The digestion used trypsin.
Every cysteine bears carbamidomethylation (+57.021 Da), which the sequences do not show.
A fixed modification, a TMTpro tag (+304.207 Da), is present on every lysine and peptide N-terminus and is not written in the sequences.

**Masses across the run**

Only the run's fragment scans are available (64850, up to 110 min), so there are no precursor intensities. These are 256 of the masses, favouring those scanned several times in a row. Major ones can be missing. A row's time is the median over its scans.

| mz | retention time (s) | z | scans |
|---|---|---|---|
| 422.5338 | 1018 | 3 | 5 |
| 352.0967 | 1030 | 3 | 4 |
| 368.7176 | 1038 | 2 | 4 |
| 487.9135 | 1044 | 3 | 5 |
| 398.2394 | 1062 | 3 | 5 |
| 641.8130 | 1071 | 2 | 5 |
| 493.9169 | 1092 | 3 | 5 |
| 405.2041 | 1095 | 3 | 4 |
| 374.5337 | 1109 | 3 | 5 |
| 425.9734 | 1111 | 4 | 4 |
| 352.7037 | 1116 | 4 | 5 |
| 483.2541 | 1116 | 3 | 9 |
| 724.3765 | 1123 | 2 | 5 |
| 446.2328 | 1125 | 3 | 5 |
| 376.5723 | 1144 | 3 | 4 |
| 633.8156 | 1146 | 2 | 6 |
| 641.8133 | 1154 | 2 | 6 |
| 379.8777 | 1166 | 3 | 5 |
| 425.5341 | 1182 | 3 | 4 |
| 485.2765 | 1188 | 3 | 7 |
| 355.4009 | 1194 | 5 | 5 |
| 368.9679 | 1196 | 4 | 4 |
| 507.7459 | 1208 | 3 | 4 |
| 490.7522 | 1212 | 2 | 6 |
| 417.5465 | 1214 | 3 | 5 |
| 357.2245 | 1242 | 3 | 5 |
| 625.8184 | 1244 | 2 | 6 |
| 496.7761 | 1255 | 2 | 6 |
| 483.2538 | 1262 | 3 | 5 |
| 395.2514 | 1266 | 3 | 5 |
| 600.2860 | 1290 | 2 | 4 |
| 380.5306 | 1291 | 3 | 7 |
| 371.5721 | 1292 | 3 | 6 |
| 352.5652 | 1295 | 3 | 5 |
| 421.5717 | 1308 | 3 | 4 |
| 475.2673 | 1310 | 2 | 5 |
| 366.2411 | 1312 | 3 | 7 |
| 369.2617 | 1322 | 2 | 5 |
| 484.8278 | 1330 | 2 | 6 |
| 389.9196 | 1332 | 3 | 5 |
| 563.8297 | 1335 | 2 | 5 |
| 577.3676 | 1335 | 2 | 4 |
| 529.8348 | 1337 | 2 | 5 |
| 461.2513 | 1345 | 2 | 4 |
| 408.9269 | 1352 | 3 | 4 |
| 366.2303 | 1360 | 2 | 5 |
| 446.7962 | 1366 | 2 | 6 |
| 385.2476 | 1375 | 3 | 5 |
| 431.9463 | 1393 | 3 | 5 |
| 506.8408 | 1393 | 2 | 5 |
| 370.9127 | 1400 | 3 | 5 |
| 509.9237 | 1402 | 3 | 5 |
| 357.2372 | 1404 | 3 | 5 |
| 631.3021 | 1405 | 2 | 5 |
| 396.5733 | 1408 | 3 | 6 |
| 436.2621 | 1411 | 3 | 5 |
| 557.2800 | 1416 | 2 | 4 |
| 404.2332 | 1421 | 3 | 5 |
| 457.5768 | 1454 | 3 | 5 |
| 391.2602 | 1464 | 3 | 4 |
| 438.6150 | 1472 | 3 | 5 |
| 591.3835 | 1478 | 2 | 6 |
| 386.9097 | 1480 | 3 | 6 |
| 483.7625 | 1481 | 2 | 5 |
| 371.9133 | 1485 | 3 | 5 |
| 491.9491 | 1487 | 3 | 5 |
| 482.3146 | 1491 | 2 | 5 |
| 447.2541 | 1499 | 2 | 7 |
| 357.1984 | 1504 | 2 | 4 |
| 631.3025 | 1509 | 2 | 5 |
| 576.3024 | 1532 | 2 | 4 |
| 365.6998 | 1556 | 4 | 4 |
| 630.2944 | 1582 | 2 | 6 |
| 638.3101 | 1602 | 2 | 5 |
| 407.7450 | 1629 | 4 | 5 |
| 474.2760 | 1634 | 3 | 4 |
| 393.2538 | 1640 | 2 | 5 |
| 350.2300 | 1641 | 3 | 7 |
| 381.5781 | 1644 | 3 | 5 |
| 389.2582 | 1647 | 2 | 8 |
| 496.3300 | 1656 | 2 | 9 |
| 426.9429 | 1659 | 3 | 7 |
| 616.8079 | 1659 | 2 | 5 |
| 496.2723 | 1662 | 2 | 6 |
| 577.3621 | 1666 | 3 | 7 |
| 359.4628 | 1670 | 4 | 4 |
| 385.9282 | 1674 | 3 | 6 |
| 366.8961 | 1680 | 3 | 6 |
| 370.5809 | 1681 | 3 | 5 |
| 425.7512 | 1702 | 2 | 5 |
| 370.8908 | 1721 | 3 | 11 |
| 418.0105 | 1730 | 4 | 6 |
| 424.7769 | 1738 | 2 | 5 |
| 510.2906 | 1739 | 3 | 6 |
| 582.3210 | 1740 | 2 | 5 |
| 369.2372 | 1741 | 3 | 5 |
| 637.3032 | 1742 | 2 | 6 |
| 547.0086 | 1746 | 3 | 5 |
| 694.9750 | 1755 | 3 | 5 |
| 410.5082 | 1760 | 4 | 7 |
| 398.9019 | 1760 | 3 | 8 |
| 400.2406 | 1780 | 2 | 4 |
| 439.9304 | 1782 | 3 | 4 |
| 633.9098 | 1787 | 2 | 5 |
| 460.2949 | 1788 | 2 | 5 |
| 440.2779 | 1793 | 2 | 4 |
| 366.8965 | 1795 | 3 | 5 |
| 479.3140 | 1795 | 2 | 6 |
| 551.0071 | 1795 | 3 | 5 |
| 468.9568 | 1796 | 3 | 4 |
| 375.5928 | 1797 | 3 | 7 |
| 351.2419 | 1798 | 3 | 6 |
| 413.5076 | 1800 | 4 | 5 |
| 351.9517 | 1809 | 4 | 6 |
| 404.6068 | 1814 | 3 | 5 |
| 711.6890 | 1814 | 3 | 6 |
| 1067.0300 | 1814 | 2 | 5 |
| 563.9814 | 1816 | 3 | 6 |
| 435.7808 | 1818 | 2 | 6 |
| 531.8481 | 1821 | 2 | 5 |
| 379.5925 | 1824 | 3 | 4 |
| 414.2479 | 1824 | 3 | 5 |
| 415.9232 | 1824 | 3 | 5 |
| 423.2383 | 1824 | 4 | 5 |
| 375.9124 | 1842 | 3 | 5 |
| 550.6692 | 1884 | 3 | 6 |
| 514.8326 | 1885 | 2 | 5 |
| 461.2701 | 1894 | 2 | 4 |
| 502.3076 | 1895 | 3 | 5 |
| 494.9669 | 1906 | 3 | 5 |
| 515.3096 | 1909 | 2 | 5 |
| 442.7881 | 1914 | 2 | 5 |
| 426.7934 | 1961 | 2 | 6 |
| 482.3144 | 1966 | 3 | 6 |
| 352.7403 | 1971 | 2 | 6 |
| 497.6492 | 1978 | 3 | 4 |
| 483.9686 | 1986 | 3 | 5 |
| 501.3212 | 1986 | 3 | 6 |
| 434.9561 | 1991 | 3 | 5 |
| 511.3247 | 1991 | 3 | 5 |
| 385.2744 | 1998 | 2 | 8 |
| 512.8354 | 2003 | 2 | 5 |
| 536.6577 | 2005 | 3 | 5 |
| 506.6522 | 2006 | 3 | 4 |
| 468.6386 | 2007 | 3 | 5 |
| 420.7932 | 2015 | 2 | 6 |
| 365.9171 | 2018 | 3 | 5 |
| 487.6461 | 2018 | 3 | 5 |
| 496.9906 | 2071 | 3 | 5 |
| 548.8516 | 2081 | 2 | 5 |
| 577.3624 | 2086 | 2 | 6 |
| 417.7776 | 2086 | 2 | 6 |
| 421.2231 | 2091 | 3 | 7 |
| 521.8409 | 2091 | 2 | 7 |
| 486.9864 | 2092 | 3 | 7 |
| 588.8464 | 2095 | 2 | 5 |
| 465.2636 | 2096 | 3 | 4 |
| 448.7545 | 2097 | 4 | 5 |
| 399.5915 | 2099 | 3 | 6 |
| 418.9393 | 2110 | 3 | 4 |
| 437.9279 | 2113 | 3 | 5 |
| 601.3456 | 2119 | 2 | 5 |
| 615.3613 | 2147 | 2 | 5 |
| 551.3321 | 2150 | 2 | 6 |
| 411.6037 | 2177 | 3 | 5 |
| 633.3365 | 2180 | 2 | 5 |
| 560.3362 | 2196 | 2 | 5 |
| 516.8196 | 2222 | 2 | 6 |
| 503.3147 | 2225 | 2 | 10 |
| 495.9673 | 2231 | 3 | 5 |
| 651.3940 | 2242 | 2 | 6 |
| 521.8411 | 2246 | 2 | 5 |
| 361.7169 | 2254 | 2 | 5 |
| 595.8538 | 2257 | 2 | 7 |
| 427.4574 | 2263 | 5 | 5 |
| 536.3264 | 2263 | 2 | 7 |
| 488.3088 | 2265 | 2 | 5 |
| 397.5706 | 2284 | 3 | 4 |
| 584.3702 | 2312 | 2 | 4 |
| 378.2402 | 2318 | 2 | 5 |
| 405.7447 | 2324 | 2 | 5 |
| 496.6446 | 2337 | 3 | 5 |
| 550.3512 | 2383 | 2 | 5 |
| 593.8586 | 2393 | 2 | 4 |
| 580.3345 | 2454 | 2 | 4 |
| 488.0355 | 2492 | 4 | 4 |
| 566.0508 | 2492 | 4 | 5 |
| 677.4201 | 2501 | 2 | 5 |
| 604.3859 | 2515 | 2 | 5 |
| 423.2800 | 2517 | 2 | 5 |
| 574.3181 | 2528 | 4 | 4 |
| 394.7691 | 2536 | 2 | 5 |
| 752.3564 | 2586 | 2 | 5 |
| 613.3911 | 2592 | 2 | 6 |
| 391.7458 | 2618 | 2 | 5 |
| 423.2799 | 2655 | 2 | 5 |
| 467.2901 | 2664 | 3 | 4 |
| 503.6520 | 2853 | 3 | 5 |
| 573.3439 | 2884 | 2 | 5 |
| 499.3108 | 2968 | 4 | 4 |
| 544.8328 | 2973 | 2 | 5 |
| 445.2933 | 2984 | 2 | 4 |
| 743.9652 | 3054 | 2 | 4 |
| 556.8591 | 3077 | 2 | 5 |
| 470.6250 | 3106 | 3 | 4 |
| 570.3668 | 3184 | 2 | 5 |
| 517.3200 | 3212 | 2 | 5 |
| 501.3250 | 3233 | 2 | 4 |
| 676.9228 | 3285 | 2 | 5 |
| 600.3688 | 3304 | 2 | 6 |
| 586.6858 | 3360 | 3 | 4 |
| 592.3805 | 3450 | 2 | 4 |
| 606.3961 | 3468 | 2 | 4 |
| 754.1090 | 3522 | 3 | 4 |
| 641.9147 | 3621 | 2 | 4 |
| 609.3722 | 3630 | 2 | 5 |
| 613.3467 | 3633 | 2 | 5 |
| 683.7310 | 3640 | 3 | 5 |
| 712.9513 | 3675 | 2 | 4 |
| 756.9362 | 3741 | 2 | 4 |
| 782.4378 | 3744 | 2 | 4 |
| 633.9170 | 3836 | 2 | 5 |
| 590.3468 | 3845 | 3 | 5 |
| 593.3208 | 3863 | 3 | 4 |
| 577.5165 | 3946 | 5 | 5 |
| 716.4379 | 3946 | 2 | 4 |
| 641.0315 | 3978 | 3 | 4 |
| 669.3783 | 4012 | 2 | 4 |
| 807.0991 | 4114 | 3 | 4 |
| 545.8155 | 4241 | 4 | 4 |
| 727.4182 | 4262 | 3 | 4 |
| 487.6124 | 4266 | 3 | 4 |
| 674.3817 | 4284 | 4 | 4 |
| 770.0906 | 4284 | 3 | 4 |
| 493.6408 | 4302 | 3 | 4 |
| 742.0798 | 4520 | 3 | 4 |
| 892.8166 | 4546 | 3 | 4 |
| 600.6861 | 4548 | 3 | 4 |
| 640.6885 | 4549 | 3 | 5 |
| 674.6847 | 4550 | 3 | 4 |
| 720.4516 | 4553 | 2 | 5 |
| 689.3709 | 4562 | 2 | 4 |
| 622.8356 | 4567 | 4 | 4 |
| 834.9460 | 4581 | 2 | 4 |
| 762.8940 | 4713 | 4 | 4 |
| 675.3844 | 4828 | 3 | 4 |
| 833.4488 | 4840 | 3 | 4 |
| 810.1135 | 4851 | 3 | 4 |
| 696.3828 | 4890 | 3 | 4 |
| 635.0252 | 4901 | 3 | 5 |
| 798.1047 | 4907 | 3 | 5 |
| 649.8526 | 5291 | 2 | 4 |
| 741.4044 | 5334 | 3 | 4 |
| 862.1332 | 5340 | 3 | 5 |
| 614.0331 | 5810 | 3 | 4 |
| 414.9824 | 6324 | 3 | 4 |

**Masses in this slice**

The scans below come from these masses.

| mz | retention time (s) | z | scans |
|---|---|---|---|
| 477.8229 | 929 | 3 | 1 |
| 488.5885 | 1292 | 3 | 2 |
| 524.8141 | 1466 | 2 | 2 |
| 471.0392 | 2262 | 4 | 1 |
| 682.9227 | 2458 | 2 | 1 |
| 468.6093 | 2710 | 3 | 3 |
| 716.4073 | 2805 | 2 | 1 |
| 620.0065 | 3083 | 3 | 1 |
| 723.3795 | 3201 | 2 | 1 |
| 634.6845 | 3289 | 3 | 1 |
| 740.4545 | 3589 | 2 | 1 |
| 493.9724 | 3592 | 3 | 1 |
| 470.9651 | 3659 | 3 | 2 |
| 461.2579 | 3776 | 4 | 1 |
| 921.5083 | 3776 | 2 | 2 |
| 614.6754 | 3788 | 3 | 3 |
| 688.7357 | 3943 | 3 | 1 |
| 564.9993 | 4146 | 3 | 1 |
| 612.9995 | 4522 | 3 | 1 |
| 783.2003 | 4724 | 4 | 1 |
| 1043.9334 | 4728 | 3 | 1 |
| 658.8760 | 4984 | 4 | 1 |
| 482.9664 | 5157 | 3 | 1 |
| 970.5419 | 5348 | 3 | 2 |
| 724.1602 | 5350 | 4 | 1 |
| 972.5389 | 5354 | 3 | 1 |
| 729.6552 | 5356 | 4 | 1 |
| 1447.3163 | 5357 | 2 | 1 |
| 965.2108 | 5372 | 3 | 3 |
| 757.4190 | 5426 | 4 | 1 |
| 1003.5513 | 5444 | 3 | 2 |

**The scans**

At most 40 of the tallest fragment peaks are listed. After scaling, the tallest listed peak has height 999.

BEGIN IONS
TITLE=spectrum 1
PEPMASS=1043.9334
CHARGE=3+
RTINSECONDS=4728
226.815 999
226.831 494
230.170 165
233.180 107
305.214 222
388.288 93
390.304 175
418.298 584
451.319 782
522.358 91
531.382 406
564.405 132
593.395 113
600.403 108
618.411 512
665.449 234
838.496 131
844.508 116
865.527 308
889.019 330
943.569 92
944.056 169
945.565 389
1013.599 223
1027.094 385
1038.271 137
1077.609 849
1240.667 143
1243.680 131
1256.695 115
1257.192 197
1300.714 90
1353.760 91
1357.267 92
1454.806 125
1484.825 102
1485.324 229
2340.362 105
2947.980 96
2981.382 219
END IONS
Proposed peptide: LLSPEVANDKTLYPDAETIK (secure)
Explained peaks: [(305.214, "tag ion"), (390.304, "a1"), (418.298, "b1"), (451.319, "y1"), (531.382, "b2"), (564.405, "y2"), (600.403, "b3-H2O"), (618.411, "b3"), (665.449, "y3"), (838.496, "b10++"), (844.508, "b5"), (865.527, "y5"), (889.019, "b11++"), (943.569, "b6"), (944.056, "y11++"), (945.565, "b12++"), (1027.094, "b13++"), (1077.609, "y7"), (1240.667, "y8"), (1243.680, "b9"), (1256.695, "y17++"), (1257.192, "y17++ 13C"), (1353.760, "y9"), (1454.806, "y10")]

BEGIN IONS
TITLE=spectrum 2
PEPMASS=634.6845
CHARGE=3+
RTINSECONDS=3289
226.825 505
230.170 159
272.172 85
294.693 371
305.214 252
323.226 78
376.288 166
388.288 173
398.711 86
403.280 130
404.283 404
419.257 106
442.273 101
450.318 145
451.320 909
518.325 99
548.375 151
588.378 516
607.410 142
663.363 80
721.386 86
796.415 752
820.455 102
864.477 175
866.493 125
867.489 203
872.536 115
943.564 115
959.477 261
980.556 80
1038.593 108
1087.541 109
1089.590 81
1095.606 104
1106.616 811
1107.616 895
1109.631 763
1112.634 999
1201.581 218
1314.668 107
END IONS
Proposed peptide: NVDYYAGNLHK (secure)
Explained peaks: [(294.693, "y2++"), (305.214, "tag ion"), (419.257, "b1"), (451.320, "y1"), (518.325, "b2"), (588.378, "y2"), (796.415, "b4"), (943.564, "y6"), (959.477, "b5"), (1087.541, "b7"), (1089.590, "y7-NH3"), (1201.581, "b8"), (1314.668, "b9")]

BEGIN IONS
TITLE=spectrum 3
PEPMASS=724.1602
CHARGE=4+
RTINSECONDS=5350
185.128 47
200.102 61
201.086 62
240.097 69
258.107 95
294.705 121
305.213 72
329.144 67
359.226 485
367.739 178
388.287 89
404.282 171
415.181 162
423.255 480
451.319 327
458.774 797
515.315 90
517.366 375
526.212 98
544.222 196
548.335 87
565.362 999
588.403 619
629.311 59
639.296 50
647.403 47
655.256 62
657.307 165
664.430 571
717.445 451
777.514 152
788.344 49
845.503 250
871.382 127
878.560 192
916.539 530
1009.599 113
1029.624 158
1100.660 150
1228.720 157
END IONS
Proposed peptide: VLAEQALAQPTTDELMTLVNK (secure)
Explained peaks: [(185.128, "int LA"), (200.102, "int QA"), (201.086, "int AE"), (240.097, "int EQ-H2O"), (258.107, "int EQ"), (305.213, "tag ion"), (329.144, "int AEQ"), (404.282, "b1"), (415.181, "int PTTD"), (451.319, "y1"), (517.366, "b2"), (544.222, "int PTTDE"), (548.335, "y2-NH3"), (565.362, "y2"), (588.403, "b3"), (647.403, "y3-NH3"), (657.307, "int PTTDEL"), (664.430, "y3"), (717.445, "b4"), (777.514, "y4"), (845.503, "b5"), (878.560, "y5"), (916.539, "b6"), (1009.599, "y6"), (1029.624, "b7"), (1100.660, "b8"), (1228.720, "b9")]

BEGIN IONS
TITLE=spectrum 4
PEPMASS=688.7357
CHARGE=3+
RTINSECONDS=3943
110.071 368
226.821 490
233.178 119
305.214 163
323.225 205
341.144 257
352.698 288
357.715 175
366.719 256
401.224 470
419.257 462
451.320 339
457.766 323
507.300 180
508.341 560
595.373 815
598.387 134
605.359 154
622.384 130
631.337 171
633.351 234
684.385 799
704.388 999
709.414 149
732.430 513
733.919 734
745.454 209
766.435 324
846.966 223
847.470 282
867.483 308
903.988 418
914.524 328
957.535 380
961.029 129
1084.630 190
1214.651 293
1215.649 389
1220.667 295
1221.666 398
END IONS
Proposed peptide: EAQAPIVAITGSNGK (secure)
Explained peaks: [(305.214, "tag ion"), (451.320, "y1"), (508.341, "y2"), (605.359, "a3"), (622.384, "y3"), (633.351, "b3"), (704.388, "b4"), (709.414, "y4"), (766.435, "y5"), (867.483, "y6"), (914.524, "b6"), (1084.630, "b8")]

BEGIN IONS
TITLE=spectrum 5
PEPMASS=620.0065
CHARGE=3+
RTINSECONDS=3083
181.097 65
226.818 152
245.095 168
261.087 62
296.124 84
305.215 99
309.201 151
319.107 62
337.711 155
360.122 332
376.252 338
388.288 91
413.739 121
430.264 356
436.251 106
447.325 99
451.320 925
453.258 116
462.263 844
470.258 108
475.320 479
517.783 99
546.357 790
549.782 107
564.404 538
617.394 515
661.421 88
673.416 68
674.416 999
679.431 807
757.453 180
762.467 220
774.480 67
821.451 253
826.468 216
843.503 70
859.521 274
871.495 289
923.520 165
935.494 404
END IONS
Proposed peptide: AVAAGM[+15.9949]NPM[+15.9949]DLK (secure)
Explained peaks: [(245.095, "int PM[+15.9949]"), (305.215, "tag ion"), (319.107, "int GM[+15.9949]N"), (360.122, "int PM[+15.9949]D"), (376.252, "b1"), (413.739, "y4++"), (430.264, "y5-CH4SO++"), (447.325, "a2"), (451.320, "y1"), (453.258, "y5-H2O++"), (462.263, "y5++"), (475.320, "b2"), (546.357, "b3"), (564.404, "y2"), (617.394, "b4"), (661.421, "y3-H2O"), (674.416, "b5"), (679.431, "y3"), (757.453, "b6-CH4SO"), (762.467, "y4-CH4SO"), (821.451, "b6"), (826.468, "y4"), (859.521, "y5-CH4SO"), (871.495, "b7-CH4SO"), (923.520, "y5"), (935.494, "b7")]

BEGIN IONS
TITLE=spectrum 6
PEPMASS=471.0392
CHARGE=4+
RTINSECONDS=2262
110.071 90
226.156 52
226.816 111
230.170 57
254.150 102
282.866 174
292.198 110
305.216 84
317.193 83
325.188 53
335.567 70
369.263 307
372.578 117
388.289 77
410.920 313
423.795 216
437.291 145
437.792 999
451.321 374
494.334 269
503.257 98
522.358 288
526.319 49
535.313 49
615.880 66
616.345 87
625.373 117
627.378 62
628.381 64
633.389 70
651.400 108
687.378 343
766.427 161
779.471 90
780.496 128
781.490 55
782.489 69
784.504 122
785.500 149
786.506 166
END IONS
Proposed peptide: KHLQDEAK (secure)
Explained peaks: [(110.071, "H immonium"), (292.198, "b2+++"), (305.216, "tag ion"), (369.263, "b1++"), (372.578, "b4+++"), (410.920, "b5+++"), (437.792, "b2++"), (451.321, "y1"), (494.334, "b3++"), (522.358, "y2"), (615.880, "b5++"), (633.389, "y3-H2O"), (651.400, "y3"), (766.427, "y4")]

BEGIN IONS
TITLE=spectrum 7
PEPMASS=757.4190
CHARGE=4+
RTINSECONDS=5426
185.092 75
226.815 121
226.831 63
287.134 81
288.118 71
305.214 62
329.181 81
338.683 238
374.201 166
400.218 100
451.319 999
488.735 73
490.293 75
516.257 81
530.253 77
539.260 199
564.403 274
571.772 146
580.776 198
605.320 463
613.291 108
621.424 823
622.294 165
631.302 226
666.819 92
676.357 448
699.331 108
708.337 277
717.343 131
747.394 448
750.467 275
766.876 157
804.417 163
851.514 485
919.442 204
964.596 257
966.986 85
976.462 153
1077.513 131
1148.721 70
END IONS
Proposed peptide: ANDAAGDGTTTATVLAQSIITEGLK (secure)
Explained peaks: [(287.134, "int AQS"), (288.118, "int TEG"), (305.214, "tag ion"), (329.181, "int QSI"), (400.218, "int LAQS"), (451.319, "y1"), (490.293, "b2"), (564.403, "y2"), (605.320, "b3"), (621.424, "y3"), (676.357, "b4"), (747.394, "b5"), (750.467, "y4"), (804.417, "b6"), (851.514, "y5"), (919.442, "b7"), (964.596, "y6"), (976.462, "b8"), (1077.513, "b9")]

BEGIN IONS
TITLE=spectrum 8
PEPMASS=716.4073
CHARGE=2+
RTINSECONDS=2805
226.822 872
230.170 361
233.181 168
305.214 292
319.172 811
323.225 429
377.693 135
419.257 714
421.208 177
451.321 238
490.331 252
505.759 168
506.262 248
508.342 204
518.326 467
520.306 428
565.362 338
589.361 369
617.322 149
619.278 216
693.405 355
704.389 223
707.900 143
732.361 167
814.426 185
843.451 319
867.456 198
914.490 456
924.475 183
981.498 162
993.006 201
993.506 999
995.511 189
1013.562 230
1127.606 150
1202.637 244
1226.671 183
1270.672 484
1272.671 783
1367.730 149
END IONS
Proposed peptide: NVAS[+27.9949]YGGK (probable)
Explained peaks: [(305.214, "tag ion"), (419.257, "b1"), (451.321, "y1"), (490.331, "a2"), (508.342, "y2"), (518.326, "b2"), (565.362, "y3"), (589.361, "b3"), (704.389, "b4"), (707.900, "precursor-NH3++"), (843.451, "y5"), (867.456, "b5"), (914.490, "y6"), (924.475, "b6"), (981.498, "b7"), (1013.562, "y7")]

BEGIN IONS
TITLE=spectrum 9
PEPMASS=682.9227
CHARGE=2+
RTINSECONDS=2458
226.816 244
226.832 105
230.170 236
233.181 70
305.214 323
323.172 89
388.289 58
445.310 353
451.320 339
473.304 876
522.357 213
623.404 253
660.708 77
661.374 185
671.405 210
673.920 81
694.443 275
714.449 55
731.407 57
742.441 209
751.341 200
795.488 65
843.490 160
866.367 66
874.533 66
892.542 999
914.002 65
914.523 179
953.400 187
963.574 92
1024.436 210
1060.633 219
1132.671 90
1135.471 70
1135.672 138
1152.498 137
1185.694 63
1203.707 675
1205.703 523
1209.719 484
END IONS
Proposed peptide: PAPTATAK (probable); APAAVEAK (outside chance)
More than one peptide fits the precursor and some of the fragments.
Explained peaks (first sequence): [(305.214, "tag ion"), (445.310, "a2"), (451.320, "y1"), (473.304, "b2"), (522.357, "y2"), (623.404, "y3"), (671.405, "b4"), (673.920, "precursor-H2O++"), (694.443, "y4"), (714.449, "a5"), (742.441, "b5"), (795.488, "y5"), (843.490, "b6"), (874.533, "y6-H2O"), (892.542, "y6"), (914.523, "b7"), (963.574, "y7")]

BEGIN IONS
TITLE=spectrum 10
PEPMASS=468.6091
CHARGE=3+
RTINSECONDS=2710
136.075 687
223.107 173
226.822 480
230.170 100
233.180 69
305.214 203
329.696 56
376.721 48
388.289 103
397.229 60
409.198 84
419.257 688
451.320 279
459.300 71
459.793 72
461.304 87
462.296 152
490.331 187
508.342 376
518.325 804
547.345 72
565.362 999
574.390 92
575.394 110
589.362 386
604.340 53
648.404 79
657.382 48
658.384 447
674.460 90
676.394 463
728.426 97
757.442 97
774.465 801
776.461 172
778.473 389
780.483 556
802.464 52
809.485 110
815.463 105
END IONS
Compared with scan 8, this peptide measures about 27.99 Da lighter. Shared peaks include scan 8's b1, b2, b3, y1, y2 and y3. Shifted by that mass: that scan's b4 to 676.394, y5 to 815.463.
Proposed peptide: NVASYGGK (secure)
Explained peaks: [(136.075, "Y immonium"), (305.214, "tag ion"), (419.257, "b1"), (451.320, "y1"), (490.331, "a2"), (508.342, "y2"), (518.325, "b2"), (565.362, "y3"), (589.362, "b3"), (648.404, "a4"), (658.384, "b4-H2O"), (676.394, "b4"), (728.426, "y4"), (815.463, "y5")]

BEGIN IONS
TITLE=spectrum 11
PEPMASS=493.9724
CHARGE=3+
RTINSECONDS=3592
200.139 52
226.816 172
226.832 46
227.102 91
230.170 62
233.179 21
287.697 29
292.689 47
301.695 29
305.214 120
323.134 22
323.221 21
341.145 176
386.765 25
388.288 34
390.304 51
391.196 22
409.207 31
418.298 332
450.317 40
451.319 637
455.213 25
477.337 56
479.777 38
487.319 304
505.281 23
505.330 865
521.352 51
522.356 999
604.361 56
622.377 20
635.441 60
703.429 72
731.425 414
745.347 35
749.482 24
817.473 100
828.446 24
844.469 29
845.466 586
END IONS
Proposed peptide: LSPENIAK (favoured); LSPENLAK (outside chance)
The I/L forms fit the peaks equally well.
Explained peaks (first sequence): [(227.102, "int PE"), (305.214, "tag ion"), (323.134, "int PEN-H2O"), (341.145, "int PEN"), (390.304, "a1"), (418.298, "b1"), (451.319, "y1"), (477.337, "a2"), (479.777, "y6-NH3++"), (487.319, "b2-H2O"), (505.330, "b2"), (522.356, "y2"), (635.441, "y3"), (703.429, "a4"), (731.425, "b4"), (749.482, "y4"), (817.473, "a5"), (828.446, "b5-NH3"), (845.466, "b5")]

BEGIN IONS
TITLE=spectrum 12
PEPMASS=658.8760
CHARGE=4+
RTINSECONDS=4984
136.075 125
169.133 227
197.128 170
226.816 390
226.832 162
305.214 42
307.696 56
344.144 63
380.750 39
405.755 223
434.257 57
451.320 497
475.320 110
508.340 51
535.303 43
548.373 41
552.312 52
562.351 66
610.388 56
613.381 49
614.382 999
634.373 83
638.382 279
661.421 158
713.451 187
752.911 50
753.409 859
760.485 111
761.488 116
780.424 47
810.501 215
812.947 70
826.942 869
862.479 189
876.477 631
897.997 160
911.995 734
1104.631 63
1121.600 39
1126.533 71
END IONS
Proposed peptide: ETVTASIDRLDFVAPVYK (secure)
Explained peaks: [(136.075, "Y immonium"), (169.133, "int PV-CO"), (197.128, "int PV"), (305.214, "tag ion"), (307.696, "y2++"), (405.755, "y4++"), (434.257, "b1"), (451.320, "y1"), (535.303, "b2"), (614.382, "y2"), (634.373, "b3"), (713.451, "y3"), (753.409, "b11++"), (810.501, "y4"), (826.942, "b12++"), (876.477, "b13++"), (911.995, "b14++"), (1121.600, "b8")]

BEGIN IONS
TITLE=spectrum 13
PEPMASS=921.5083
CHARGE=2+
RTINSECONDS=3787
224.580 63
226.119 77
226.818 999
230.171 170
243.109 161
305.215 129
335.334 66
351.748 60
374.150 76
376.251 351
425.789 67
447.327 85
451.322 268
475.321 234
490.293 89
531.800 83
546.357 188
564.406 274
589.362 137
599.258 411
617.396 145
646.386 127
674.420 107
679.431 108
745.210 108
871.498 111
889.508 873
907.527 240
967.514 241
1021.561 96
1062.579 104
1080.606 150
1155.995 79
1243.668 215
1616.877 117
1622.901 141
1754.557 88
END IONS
Compared with scan 5, this peptide measures about 16.00 Da lighter. The peaks in common include that scan's b1, b2, b3, b4, b5, y1, y2 and y3. Shifted by that mass: that scan's y5 to 907.527.
Proposed peptide: AVAAGM[+15.9949]NPMDLK (secure)
Explained peaks: [(305.215, "tag ion"), (376.251, "b1"), (447.327, "a2"), (451.322, "y1"), (475.321, "b2"), (546.357, "b3"), (564.406, "y2"), (617.396, "b4"), (674.420, "b5"), (679.431, "y3"), (871.498, "b7-CH4SO"), (889.508, "y5-H2O"), (907.527, "y5"), (1021.561, "y6")]

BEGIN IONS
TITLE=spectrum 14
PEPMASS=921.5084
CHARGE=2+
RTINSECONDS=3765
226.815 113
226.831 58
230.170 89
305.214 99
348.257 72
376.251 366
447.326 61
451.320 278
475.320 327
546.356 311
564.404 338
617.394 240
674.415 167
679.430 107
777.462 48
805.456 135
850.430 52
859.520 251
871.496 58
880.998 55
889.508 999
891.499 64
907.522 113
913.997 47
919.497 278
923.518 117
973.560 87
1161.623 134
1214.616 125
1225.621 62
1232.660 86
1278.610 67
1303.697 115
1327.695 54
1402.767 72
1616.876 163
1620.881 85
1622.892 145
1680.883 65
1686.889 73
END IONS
The same precursor as scan 13 and at about the same time. A modification may sit on another residue here, which would move the fragments between the two sites. The peaks in common include that scan's b1, b2, b3, b4, b5, y1, y2 and y3.
Proposed peptide: AVAAGMNPM[+15.9949]DLK (secure)
Explained peaks: [(305.214, "tag ion"), (348.257, "a1"), (376.251, "b1"), (447.326, "a2"), (451.320, "y1"), (475.320, "b2"), (546.356, "b3"), (564.404, "y2"), (617.394, "b4"), (674.415, "b5"), (679.430, "y3"), (777.462, "a6"), (805.456, "b6"), (859.520, "y5-CH4SO"), (889.508, "precursor-CH4SO++"), (891.499, "a7"), (919.497, "b7"), (923.518, "y5"), (973.560, "y6-CH4SO"), (1161.623, "y8-CH4SO"), (1214.616, "b10-CH4SO"), (1225.621, "y8"), (1232.660, "y9-CH4SO"), (1278.610, "b10"), (1303.697, "y10-CH4SO"), (1327.695, "b11-CH4SO"), (1402.767, "y11-CH4SO")]

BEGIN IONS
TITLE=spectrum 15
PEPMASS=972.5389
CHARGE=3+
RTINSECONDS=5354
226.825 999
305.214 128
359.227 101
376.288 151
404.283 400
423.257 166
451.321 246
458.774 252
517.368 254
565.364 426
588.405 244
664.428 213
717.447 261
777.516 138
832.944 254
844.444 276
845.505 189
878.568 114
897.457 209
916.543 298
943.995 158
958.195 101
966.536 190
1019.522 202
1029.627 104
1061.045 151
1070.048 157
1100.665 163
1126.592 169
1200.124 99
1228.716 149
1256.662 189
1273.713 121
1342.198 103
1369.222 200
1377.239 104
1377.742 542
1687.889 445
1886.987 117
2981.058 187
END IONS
Against scan 3, the neutral mass is about 21.98 Da heavier. Recurring here: that scan's b7, b8, b9, y1, y2, y3, y4 and y5.
Proposed peptide: VLAEQALAQPTTDELMTLVNK with a sodium ion in place of a proton (+21.982 Da) (unlocalised) (probable)
Explained peaks: [(305.214, "tag ion"), (376.288, "a1"), (404.283, "b1"), (451.321, "y1"), (517.368, "b2"), (565.364, "y2"), (588.405, "b3"), (664.428, "y3"), (717.447, "b4"), (777.516, "y4"), (844.444, "y12++"), (845.505, "b5"), (878.568, "y5"), (916.543, "b6"), (943.995, "y14++"), (966.536, "precursor-H2O+++"), (1029.627, "b7"), (1100.665, "b8"), (1200.124, "y19++"), (1228.716, "b9"), (1256.662, "y20++"), (1273.713, "y8"), (1687.889, "y12"), (1886.987, "y14")]

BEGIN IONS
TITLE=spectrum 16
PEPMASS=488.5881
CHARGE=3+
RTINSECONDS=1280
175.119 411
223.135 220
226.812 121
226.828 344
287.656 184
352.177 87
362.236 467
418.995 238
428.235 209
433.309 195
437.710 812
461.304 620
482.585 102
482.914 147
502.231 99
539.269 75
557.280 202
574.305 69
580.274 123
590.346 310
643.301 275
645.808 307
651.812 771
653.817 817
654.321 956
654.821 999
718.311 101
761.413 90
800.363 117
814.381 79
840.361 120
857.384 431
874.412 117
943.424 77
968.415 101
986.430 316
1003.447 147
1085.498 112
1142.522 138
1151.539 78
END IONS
Proposed peptide: GVEGNEENRR (secure)
Explained peaks: [(175.119, "y1"), (223.135, "y3++"), (287.656, "y4++"), (352.177, "y5++"), (362.236, "b1"), (428.235, "y3-NH3"), (433.309, "a2"), (437.710, "y7++"), (461.304, "b2"), (482.585, "precursor-H2O+++"), (482.914, "precursor-NH3+++"), (502.231, "y8++"), (557.280, "y4-NH3"), (574.305, "y4"), (590.346, "b3"), (761.413, "b5"), (800.363, "y6-NH3"), (857.384, "y7-NH3"), (874.412, "y7"), (986.430, "y8-NH3"), (1003.447, "y8"), (1085.498, "y9-NH3")]

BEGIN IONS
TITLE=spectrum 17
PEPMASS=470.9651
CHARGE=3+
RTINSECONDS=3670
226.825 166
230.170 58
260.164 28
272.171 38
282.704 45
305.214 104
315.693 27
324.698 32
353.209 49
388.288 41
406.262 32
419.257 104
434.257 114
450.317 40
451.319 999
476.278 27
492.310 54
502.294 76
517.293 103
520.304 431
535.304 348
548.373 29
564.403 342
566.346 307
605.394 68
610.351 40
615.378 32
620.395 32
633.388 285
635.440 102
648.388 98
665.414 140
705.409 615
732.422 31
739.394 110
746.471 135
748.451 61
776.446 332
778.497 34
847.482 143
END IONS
Proposed peptide: ETLGAALK (secure)
Explained peaks: [(282.704, "y2++"), (305.214, "tag ion"), (406.262, "a1"), (434.257, "b1"), (451.319, "y1"), (517.293, "b2-H2O"), (535.304, "b2"), (564.403, "y2"), (620.395, "a3"), (635.440, "y3"), (648.388, "b3"), (705.409, "b4"), (746.471, "y5-NH3"), (748.451, "a5"), (776.446, "b5"), (847.482, "b6")]

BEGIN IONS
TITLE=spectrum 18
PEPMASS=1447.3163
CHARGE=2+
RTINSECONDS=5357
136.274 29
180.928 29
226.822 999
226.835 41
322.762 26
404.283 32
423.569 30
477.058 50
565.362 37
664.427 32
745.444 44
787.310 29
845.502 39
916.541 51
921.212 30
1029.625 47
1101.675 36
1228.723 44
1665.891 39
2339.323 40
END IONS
Same neutral mass as scan 3, in a different charge state and at about the same time. The peaks in common include that scan's b1, b5, b6, b7, b9, y2 and y3.
Proposed peptide: VLAEQALAQPTTDELMTLVNK (probable)
Explained peaks: [(404.283, "b1"), (565.362, "y2"), (664.427, "y3"), (845.502, "b5"), (916.541, "b6"), (1029.625, "b7"), (1228.723, "b9"), (1665.891, "y12")]

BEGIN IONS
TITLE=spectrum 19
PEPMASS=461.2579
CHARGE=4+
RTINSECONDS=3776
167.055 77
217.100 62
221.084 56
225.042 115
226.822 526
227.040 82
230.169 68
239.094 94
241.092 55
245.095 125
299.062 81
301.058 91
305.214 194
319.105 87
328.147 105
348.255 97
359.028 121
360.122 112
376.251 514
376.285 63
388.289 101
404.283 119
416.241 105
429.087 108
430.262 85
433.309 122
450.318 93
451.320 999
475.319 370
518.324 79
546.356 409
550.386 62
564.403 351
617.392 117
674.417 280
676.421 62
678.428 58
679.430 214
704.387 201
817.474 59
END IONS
Same neutral mass as scan 14, in a different charge state and at about the same time. A modification may sit on another residue here, which would move the fragments between the two sites. Shared peaks include scan 14's b1, b2, b3, b4, b5, y1, y2 and y3.
Proposed peptide: AVAAGM[+15.9949]NPMDLK (uncertain); AVAAGMNPM[+15.9949]DLK (uncertain)
The fragments leave the site open.
Explained peaks (first sequence): [(305.214, "tag ion"), (319.105, "int GM[+15.9949]N"), (348.255, "a1"), (376.251, "b1"), (433.309, "y1-H2O"), (451.320, "y1"), (475.319, "b2"), (546.356, "b3"), (564.403, "y2"), (617.392, "b4"), (674.417, "b5"), (679.430, "y3")]

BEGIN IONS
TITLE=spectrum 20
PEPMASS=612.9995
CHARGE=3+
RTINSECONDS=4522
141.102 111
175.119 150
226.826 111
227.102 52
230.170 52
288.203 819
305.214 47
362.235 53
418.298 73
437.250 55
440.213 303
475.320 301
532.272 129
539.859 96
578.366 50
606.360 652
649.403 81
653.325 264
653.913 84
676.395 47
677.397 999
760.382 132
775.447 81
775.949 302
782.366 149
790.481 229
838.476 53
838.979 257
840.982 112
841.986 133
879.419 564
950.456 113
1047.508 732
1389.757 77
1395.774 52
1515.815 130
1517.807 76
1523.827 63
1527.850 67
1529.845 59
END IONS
Proposed peptide: GLMAIPAPESEYVR (secure)
Explained peaks: [(175.119, "y1"), (227.102, "int PE"), (305.214, "tag ion"), (362.235, "b1"), (437.250, "y3"), (440.213, "y7++"), (475.320, "b2"), (578.366, "a3"), (606.360, "b3"), (649.403, "a4"), (653.325, "y5"), (677.397, "b4"), (782.366, "y6"), (790.481, "b5"), (879.419, "y7"), (950.456, "y8"), (1047.508, "y9")]

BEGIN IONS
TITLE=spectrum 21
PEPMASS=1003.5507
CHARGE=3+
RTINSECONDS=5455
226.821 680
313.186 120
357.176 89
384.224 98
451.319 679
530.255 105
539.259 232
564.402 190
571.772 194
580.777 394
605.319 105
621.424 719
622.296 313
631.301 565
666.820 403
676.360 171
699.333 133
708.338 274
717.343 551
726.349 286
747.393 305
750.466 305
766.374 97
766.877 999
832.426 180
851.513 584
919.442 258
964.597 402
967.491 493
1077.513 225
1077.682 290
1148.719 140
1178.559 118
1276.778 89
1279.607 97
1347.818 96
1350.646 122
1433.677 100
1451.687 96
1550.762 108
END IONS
Proposed peptide: not identified

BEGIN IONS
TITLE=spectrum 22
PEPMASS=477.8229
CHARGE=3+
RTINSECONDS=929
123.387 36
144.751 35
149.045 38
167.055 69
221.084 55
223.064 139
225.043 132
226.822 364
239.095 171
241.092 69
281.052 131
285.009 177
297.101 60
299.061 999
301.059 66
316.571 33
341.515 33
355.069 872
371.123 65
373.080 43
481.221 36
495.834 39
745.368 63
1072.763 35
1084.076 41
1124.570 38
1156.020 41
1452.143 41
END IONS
Proposed peptide: unassigned

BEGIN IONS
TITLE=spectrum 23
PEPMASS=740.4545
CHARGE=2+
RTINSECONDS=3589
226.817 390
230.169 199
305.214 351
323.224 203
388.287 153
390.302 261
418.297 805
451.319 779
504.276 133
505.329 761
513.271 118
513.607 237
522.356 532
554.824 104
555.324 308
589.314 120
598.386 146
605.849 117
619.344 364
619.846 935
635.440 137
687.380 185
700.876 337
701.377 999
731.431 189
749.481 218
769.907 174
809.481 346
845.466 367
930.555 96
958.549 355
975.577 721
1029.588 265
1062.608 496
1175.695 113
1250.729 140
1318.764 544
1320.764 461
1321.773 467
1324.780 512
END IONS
Proposed peptide: LSPENIAK (favoured); LSPENLAK (outside chance)
The I/L forms fit the peaks equally well.
Explained peaks (first sequence): [(305.214, "tag ion"), (390.302, "a1"), (418.297, "b1"), (451.319, "y1"), (505.329, "b2"), (522.356, "y2"), (635.440, "y3"), (731.431, "b4"), (749.481, "y4"), (845.466, "b5"), (930.555, "a6"), (958.549, "b6"), (975.577, "y6"), (1029.588, "b7"), (1062.608, "y7")]

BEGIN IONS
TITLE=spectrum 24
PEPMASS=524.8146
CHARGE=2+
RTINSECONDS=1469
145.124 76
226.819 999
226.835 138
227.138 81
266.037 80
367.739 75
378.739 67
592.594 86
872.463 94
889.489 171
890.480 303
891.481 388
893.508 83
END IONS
Proposed peptide: unassigned

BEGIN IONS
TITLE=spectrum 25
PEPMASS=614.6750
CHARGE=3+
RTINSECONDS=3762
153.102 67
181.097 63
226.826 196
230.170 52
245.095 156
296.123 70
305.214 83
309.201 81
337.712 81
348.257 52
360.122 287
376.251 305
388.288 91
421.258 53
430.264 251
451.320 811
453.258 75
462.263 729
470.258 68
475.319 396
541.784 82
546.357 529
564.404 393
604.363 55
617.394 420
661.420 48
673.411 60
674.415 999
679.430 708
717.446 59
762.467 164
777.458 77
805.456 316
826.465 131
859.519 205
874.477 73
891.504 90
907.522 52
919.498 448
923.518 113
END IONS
Same neutral mass as scan 14, in a different charge state and at about the same time. Recurring here: that scan's b4, b5, b6, b7, y1, y2, y3 and y5.
Proposed peptide: AVAAGMNPM[+15.9949]DLK (secure)
Explained peaks: [(245.095, "int PM[+15.9949]"), (305.214, "tag ion"), (348.257, "a1"), (360.122, "int PM[+15.9949]D"), (376.251, "b1"), (430.264, "y5-CH4SO++"), (451.320, "y1"), (453.258, "y5-H2O++"), (462.263, "y5++"), (475.319, "b2"), (546.357, "b3"), (564.404, "y2"), (617.394, "b4"), (661.420, "y3-H2O"), (674.415, "b5"), (679.430, "y3"), (762.467, "y4-CH4SO"), (777.458, "a6"), (805.456, "b6"), (826.465, "y4"), (859.519, "y5-CH4SO"), (891.504, "a7"), (919.498, "b7"), (923.518, "y5")]

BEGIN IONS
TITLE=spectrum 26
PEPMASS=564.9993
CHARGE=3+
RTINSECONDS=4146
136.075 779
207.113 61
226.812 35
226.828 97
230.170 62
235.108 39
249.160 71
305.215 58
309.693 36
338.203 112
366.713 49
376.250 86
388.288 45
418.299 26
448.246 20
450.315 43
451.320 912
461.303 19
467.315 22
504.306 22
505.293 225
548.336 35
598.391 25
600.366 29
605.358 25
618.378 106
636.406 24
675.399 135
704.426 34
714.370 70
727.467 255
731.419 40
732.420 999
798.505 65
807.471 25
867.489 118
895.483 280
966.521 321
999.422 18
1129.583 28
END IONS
Proposed peptide: AELGGYAYIK (secure)
Explained peaks: [(136.075, "Y immonium"), (207.113, "int YA-CO"), (235.108, "int YA"), (305.215, "tag ion"), (376.250, "b1"), (451.320, "y1"), (505.293, "b2"), (600.366, "b3-H2O"), (618.378, "b3"), (675.399, "b4"), (704.426, "a5"), (727.467, "y3"), (732.420, "b5"), (798.505, "y4"), (867.489, "a6"), (895.483, "b6"), (966.521, "b7"), (1129.583, "b8")]

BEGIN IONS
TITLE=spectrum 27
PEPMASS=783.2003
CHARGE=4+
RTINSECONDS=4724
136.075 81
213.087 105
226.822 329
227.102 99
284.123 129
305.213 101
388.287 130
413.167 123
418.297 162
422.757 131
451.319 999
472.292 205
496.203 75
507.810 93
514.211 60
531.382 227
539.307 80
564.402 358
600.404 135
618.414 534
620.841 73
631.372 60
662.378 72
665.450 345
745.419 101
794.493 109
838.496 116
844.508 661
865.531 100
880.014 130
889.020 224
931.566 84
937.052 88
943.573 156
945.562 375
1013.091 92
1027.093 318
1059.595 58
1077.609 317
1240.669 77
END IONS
The same neutral mass as scan 1, at another charge and at about the same time. Shared peaks include scan 1's b12++, b13++, y1, y2, y3, y5, y7 and y8.
Proposed peptide: LLSPEVANDKTLYPDAETIK (secure)
Explained peaks: [(136.075, "Y immonium"), (213.087, "int PD"), (227.102, "int PE"), (284.123, "int PDA"), (305.213, "tag ion"), (413.167, "int PDAE"), (418.297, "b1"), (451.319, "y1"), (514.211, "int PDAET"), (531.382, "b2"), (539.307, "y7++"), (564.402, "y2"), (600.404, "b3-H2O"), (618.414, "b3"), (620.841, "y8++"), (662.378, "int NDK"), (665.450, "y3"), (794.493, "y4"), (838.496, "b10++"), (844.508, "b5"), (865.531, "y5"), (880.014, "b11-H2O++"), (889.020, "b11++"), (937.052, "b12-NH3++"), (943.573, "b6"), (945.562, "b12++"), (1027.093, "b13++"), (1059.595, "y7-H2O"), (1077.609, "y7"), (1240.669, "y8")]

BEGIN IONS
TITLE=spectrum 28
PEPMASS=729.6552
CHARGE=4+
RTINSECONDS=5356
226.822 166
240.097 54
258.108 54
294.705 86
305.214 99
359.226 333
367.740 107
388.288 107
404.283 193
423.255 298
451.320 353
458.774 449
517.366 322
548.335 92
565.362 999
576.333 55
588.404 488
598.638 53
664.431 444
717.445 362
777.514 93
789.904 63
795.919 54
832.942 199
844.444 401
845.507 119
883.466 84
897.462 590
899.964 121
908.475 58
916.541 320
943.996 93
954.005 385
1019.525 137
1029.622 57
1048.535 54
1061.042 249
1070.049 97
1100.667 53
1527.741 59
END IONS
The same neutral mass as scan 15, in a different charge state and at about the same time. A modification may sit on another residue here, which would move the fragments between the two sites. The peaks in common include scan 15's b7, b8, y1, y2, y3, y4, y12++ and y14++.
Proposed peptide: VLAEQALAQPTTDELMTLVNK with a sodium ion in place of a proton (+21.982 Da) (unlocalised) (probable)
Explained peaks: [(240.097, "int EQ-H2O"), (258.108, "int EQ"), (305.214, "tag ion"), (404.283, "b1"), (451.320, "y1"), (517.366, "b2"), (548.335, "y2-NH3"), (565.362, "y2"), (588.404, "b3"), (664.431, "y3"), (717.445, "b4"), (777.514, "y4"), (795.919, "y11++"), (844.444, "y12++"), (845.507, "b5"), (899.964, "y13-NH3++"), (908.475, "y13++"), (916.541, "b6"), (943.996, "y14++"), (1029.622, "b7"), (1100.667, "b8")]

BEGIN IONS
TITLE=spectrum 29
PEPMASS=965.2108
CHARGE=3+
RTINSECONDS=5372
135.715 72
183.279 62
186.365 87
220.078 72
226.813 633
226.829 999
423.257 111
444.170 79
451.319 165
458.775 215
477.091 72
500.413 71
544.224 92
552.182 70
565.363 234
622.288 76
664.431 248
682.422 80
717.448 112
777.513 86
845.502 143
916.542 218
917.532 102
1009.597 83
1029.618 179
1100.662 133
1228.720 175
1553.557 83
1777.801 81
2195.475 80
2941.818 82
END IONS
The same neutral mass as scan 3, at another charge and at about the same time. The peaks in common include scan 3's b7, b8, b9, y1, y2, y3, y4 and y6.
Proposed peptide: VLAEQALAQPTTDELMTLVNK (secure)
Explained peaks: [(451.319, "y1"), (544.224, "int PTTDE"), (565.363, "y2"), (664.431, "y3"), (717.448, "b4"), (777.513, "y4"), (845.502, "b5"), (916.542, "b6"), (1009.597, "y6"), (1029.618, "b7"), (1100.662, "b8"), (1228.720, "b9")]

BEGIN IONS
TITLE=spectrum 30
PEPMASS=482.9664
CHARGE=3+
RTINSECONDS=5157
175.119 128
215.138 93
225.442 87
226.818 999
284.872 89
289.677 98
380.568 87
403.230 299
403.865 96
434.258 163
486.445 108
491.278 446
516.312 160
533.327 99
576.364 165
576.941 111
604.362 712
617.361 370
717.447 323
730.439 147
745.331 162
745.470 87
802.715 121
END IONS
Proposed peptide: EGLLLTIVER (secure)
Explained peaks: [(175.119, "y1"), (215.138, "int LT"), (403.230, "y3"), (434.258, "b1"), (491.278, "b2"), (516.312, "y4"), (576.364, "a3"), (604.362, "b3"), (617.361, "y5"), (717.447, "b4"), (730.439, "y6")]

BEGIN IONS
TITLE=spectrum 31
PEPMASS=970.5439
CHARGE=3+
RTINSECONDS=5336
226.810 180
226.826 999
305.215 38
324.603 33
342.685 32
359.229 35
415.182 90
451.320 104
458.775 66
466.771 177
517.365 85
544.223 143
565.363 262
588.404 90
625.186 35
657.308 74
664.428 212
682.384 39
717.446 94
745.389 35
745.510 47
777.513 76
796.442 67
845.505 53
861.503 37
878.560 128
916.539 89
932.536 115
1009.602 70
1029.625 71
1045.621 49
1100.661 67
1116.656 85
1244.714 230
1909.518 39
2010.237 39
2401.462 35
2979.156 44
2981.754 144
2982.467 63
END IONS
Compared with scan 18, the neutral mass is about 15.99 Da heavier. Recurring here: scan 18's b5, b6, b7, y2 and y3.
Proposed peptide: VLAEQALAQPTTDELM[+15.9949]TLVNK (secure)
Explained peaks: [(305.215, "tag ion"), (415.182, "int PTTD"), (451.320, "y1"), (517.365, "b2"), (544.223, "int PTTDE"), (565.363, "y2"), (588.404, "b3"), (657.308, "int PTTDEL"), (664.428, "y3"), (717.446, "b4"), (777.513, "y4"), (845.505, "b5"), (878.560, "y5"), (916.539, "b6"), (1029.625, "b7"), (1100.661, "b8")]

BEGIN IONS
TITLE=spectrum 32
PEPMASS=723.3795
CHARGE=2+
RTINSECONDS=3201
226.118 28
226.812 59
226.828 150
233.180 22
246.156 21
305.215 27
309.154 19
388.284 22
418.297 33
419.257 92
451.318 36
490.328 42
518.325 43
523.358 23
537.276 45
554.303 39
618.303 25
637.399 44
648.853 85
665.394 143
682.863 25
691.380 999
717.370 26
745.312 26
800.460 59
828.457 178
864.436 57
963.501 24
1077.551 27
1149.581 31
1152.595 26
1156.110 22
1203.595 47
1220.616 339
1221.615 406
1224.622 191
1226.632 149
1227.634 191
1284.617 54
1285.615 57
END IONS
Proposed peptide: NVFYPQM[+15.9949]AR (probable)
Explained peaks: [(246.156, "y2"), (305.215, "tag ion"), (419.257, "b1"), (490.328, "a2"), (518.325, "b2"), (554.303, "y5-CH4SO"), (618.303, "y5"), (637.399, "a3"), (665.394, "b3"), (691.380, "precursor-CH4SO++"), (717.370, "y6-CH4SO"), (800.460, "a4"), (828.457, "b4"), (864.436, "y7-CH4SO"), (963.501, "y8-CH4SO")]

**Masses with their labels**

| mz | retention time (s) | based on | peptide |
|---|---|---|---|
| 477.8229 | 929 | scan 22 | no label |
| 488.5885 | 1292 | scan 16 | GVEGNEENRR |
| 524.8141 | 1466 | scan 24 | no label |
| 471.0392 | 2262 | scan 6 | KHLQDEAK |
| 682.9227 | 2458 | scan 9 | PAPTATAK |
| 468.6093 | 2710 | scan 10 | NVASYGGK |
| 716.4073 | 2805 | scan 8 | NVAS[+27.9949]YGGK |
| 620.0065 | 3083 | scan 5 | AVAAGM[+15.9949]NPM[+15.9949]DLK |
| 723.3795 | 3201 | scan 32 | NVFYPQM[+15.9949]AR |
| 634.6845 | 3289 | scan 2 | NVDYYAGNLHK |
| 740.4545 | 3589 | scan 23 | LSPENIAK (I or L uncertain) |
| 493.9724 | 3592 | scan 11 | LSPENIAK (I or L uncertain) |
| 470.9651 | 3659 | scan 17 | ETLGAALK |
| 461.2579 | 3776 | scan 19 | AVAAGM[+15.9949]NPMDLK (site uncertain) |
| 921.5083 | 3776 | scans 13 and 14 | AVAAGMNPM[+15.9949]DLK |
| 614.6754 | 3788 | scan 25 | AVAAGMNPM[+15.9949]DLK |
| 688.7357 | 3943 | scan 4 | EAQAPIVAITGSNGK |
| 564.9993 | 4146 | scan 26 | AELGGYAYIK |
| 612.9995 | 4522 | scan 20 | GLMAIPAPESEYVR |
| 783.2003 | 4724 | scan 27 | LLSPEVANDKTLYPDAETIK |
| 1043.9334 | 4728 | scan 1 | LLSPEVANDKTLYPDAETIK |
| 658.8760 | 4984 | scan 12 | ETVTASIDRLDFVAPVYK |
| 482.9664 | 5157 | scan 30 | EGLLLTIVER |
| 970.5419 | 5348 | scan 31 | VLAEQALAQPTTDELM[+15.9949]TLVNK |
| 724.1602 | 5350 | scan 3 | VLAEQALAQPTTDELMTLVNK |
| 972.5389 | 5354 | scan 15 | VLAEQALAQPTTDELMTLVNK with a sodium ion in place of a proton (+21.982 Da) (unlocalised) |
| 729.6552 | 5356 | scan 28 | VLAEQALAQPTTDELMTLVNK + a sodium ion in place of a proton (+21.982 Da) (site open) |
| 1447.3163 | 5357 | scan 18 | VLAEQALAQPTTDELMTLVNK |
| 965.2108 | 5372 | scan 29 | VLAEQALAQPTTDELMTLVNK |
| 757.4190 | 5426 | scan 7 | ANDAAGDGTTTATVLAQSIITEGLK |
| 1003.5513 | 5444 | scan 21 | no label |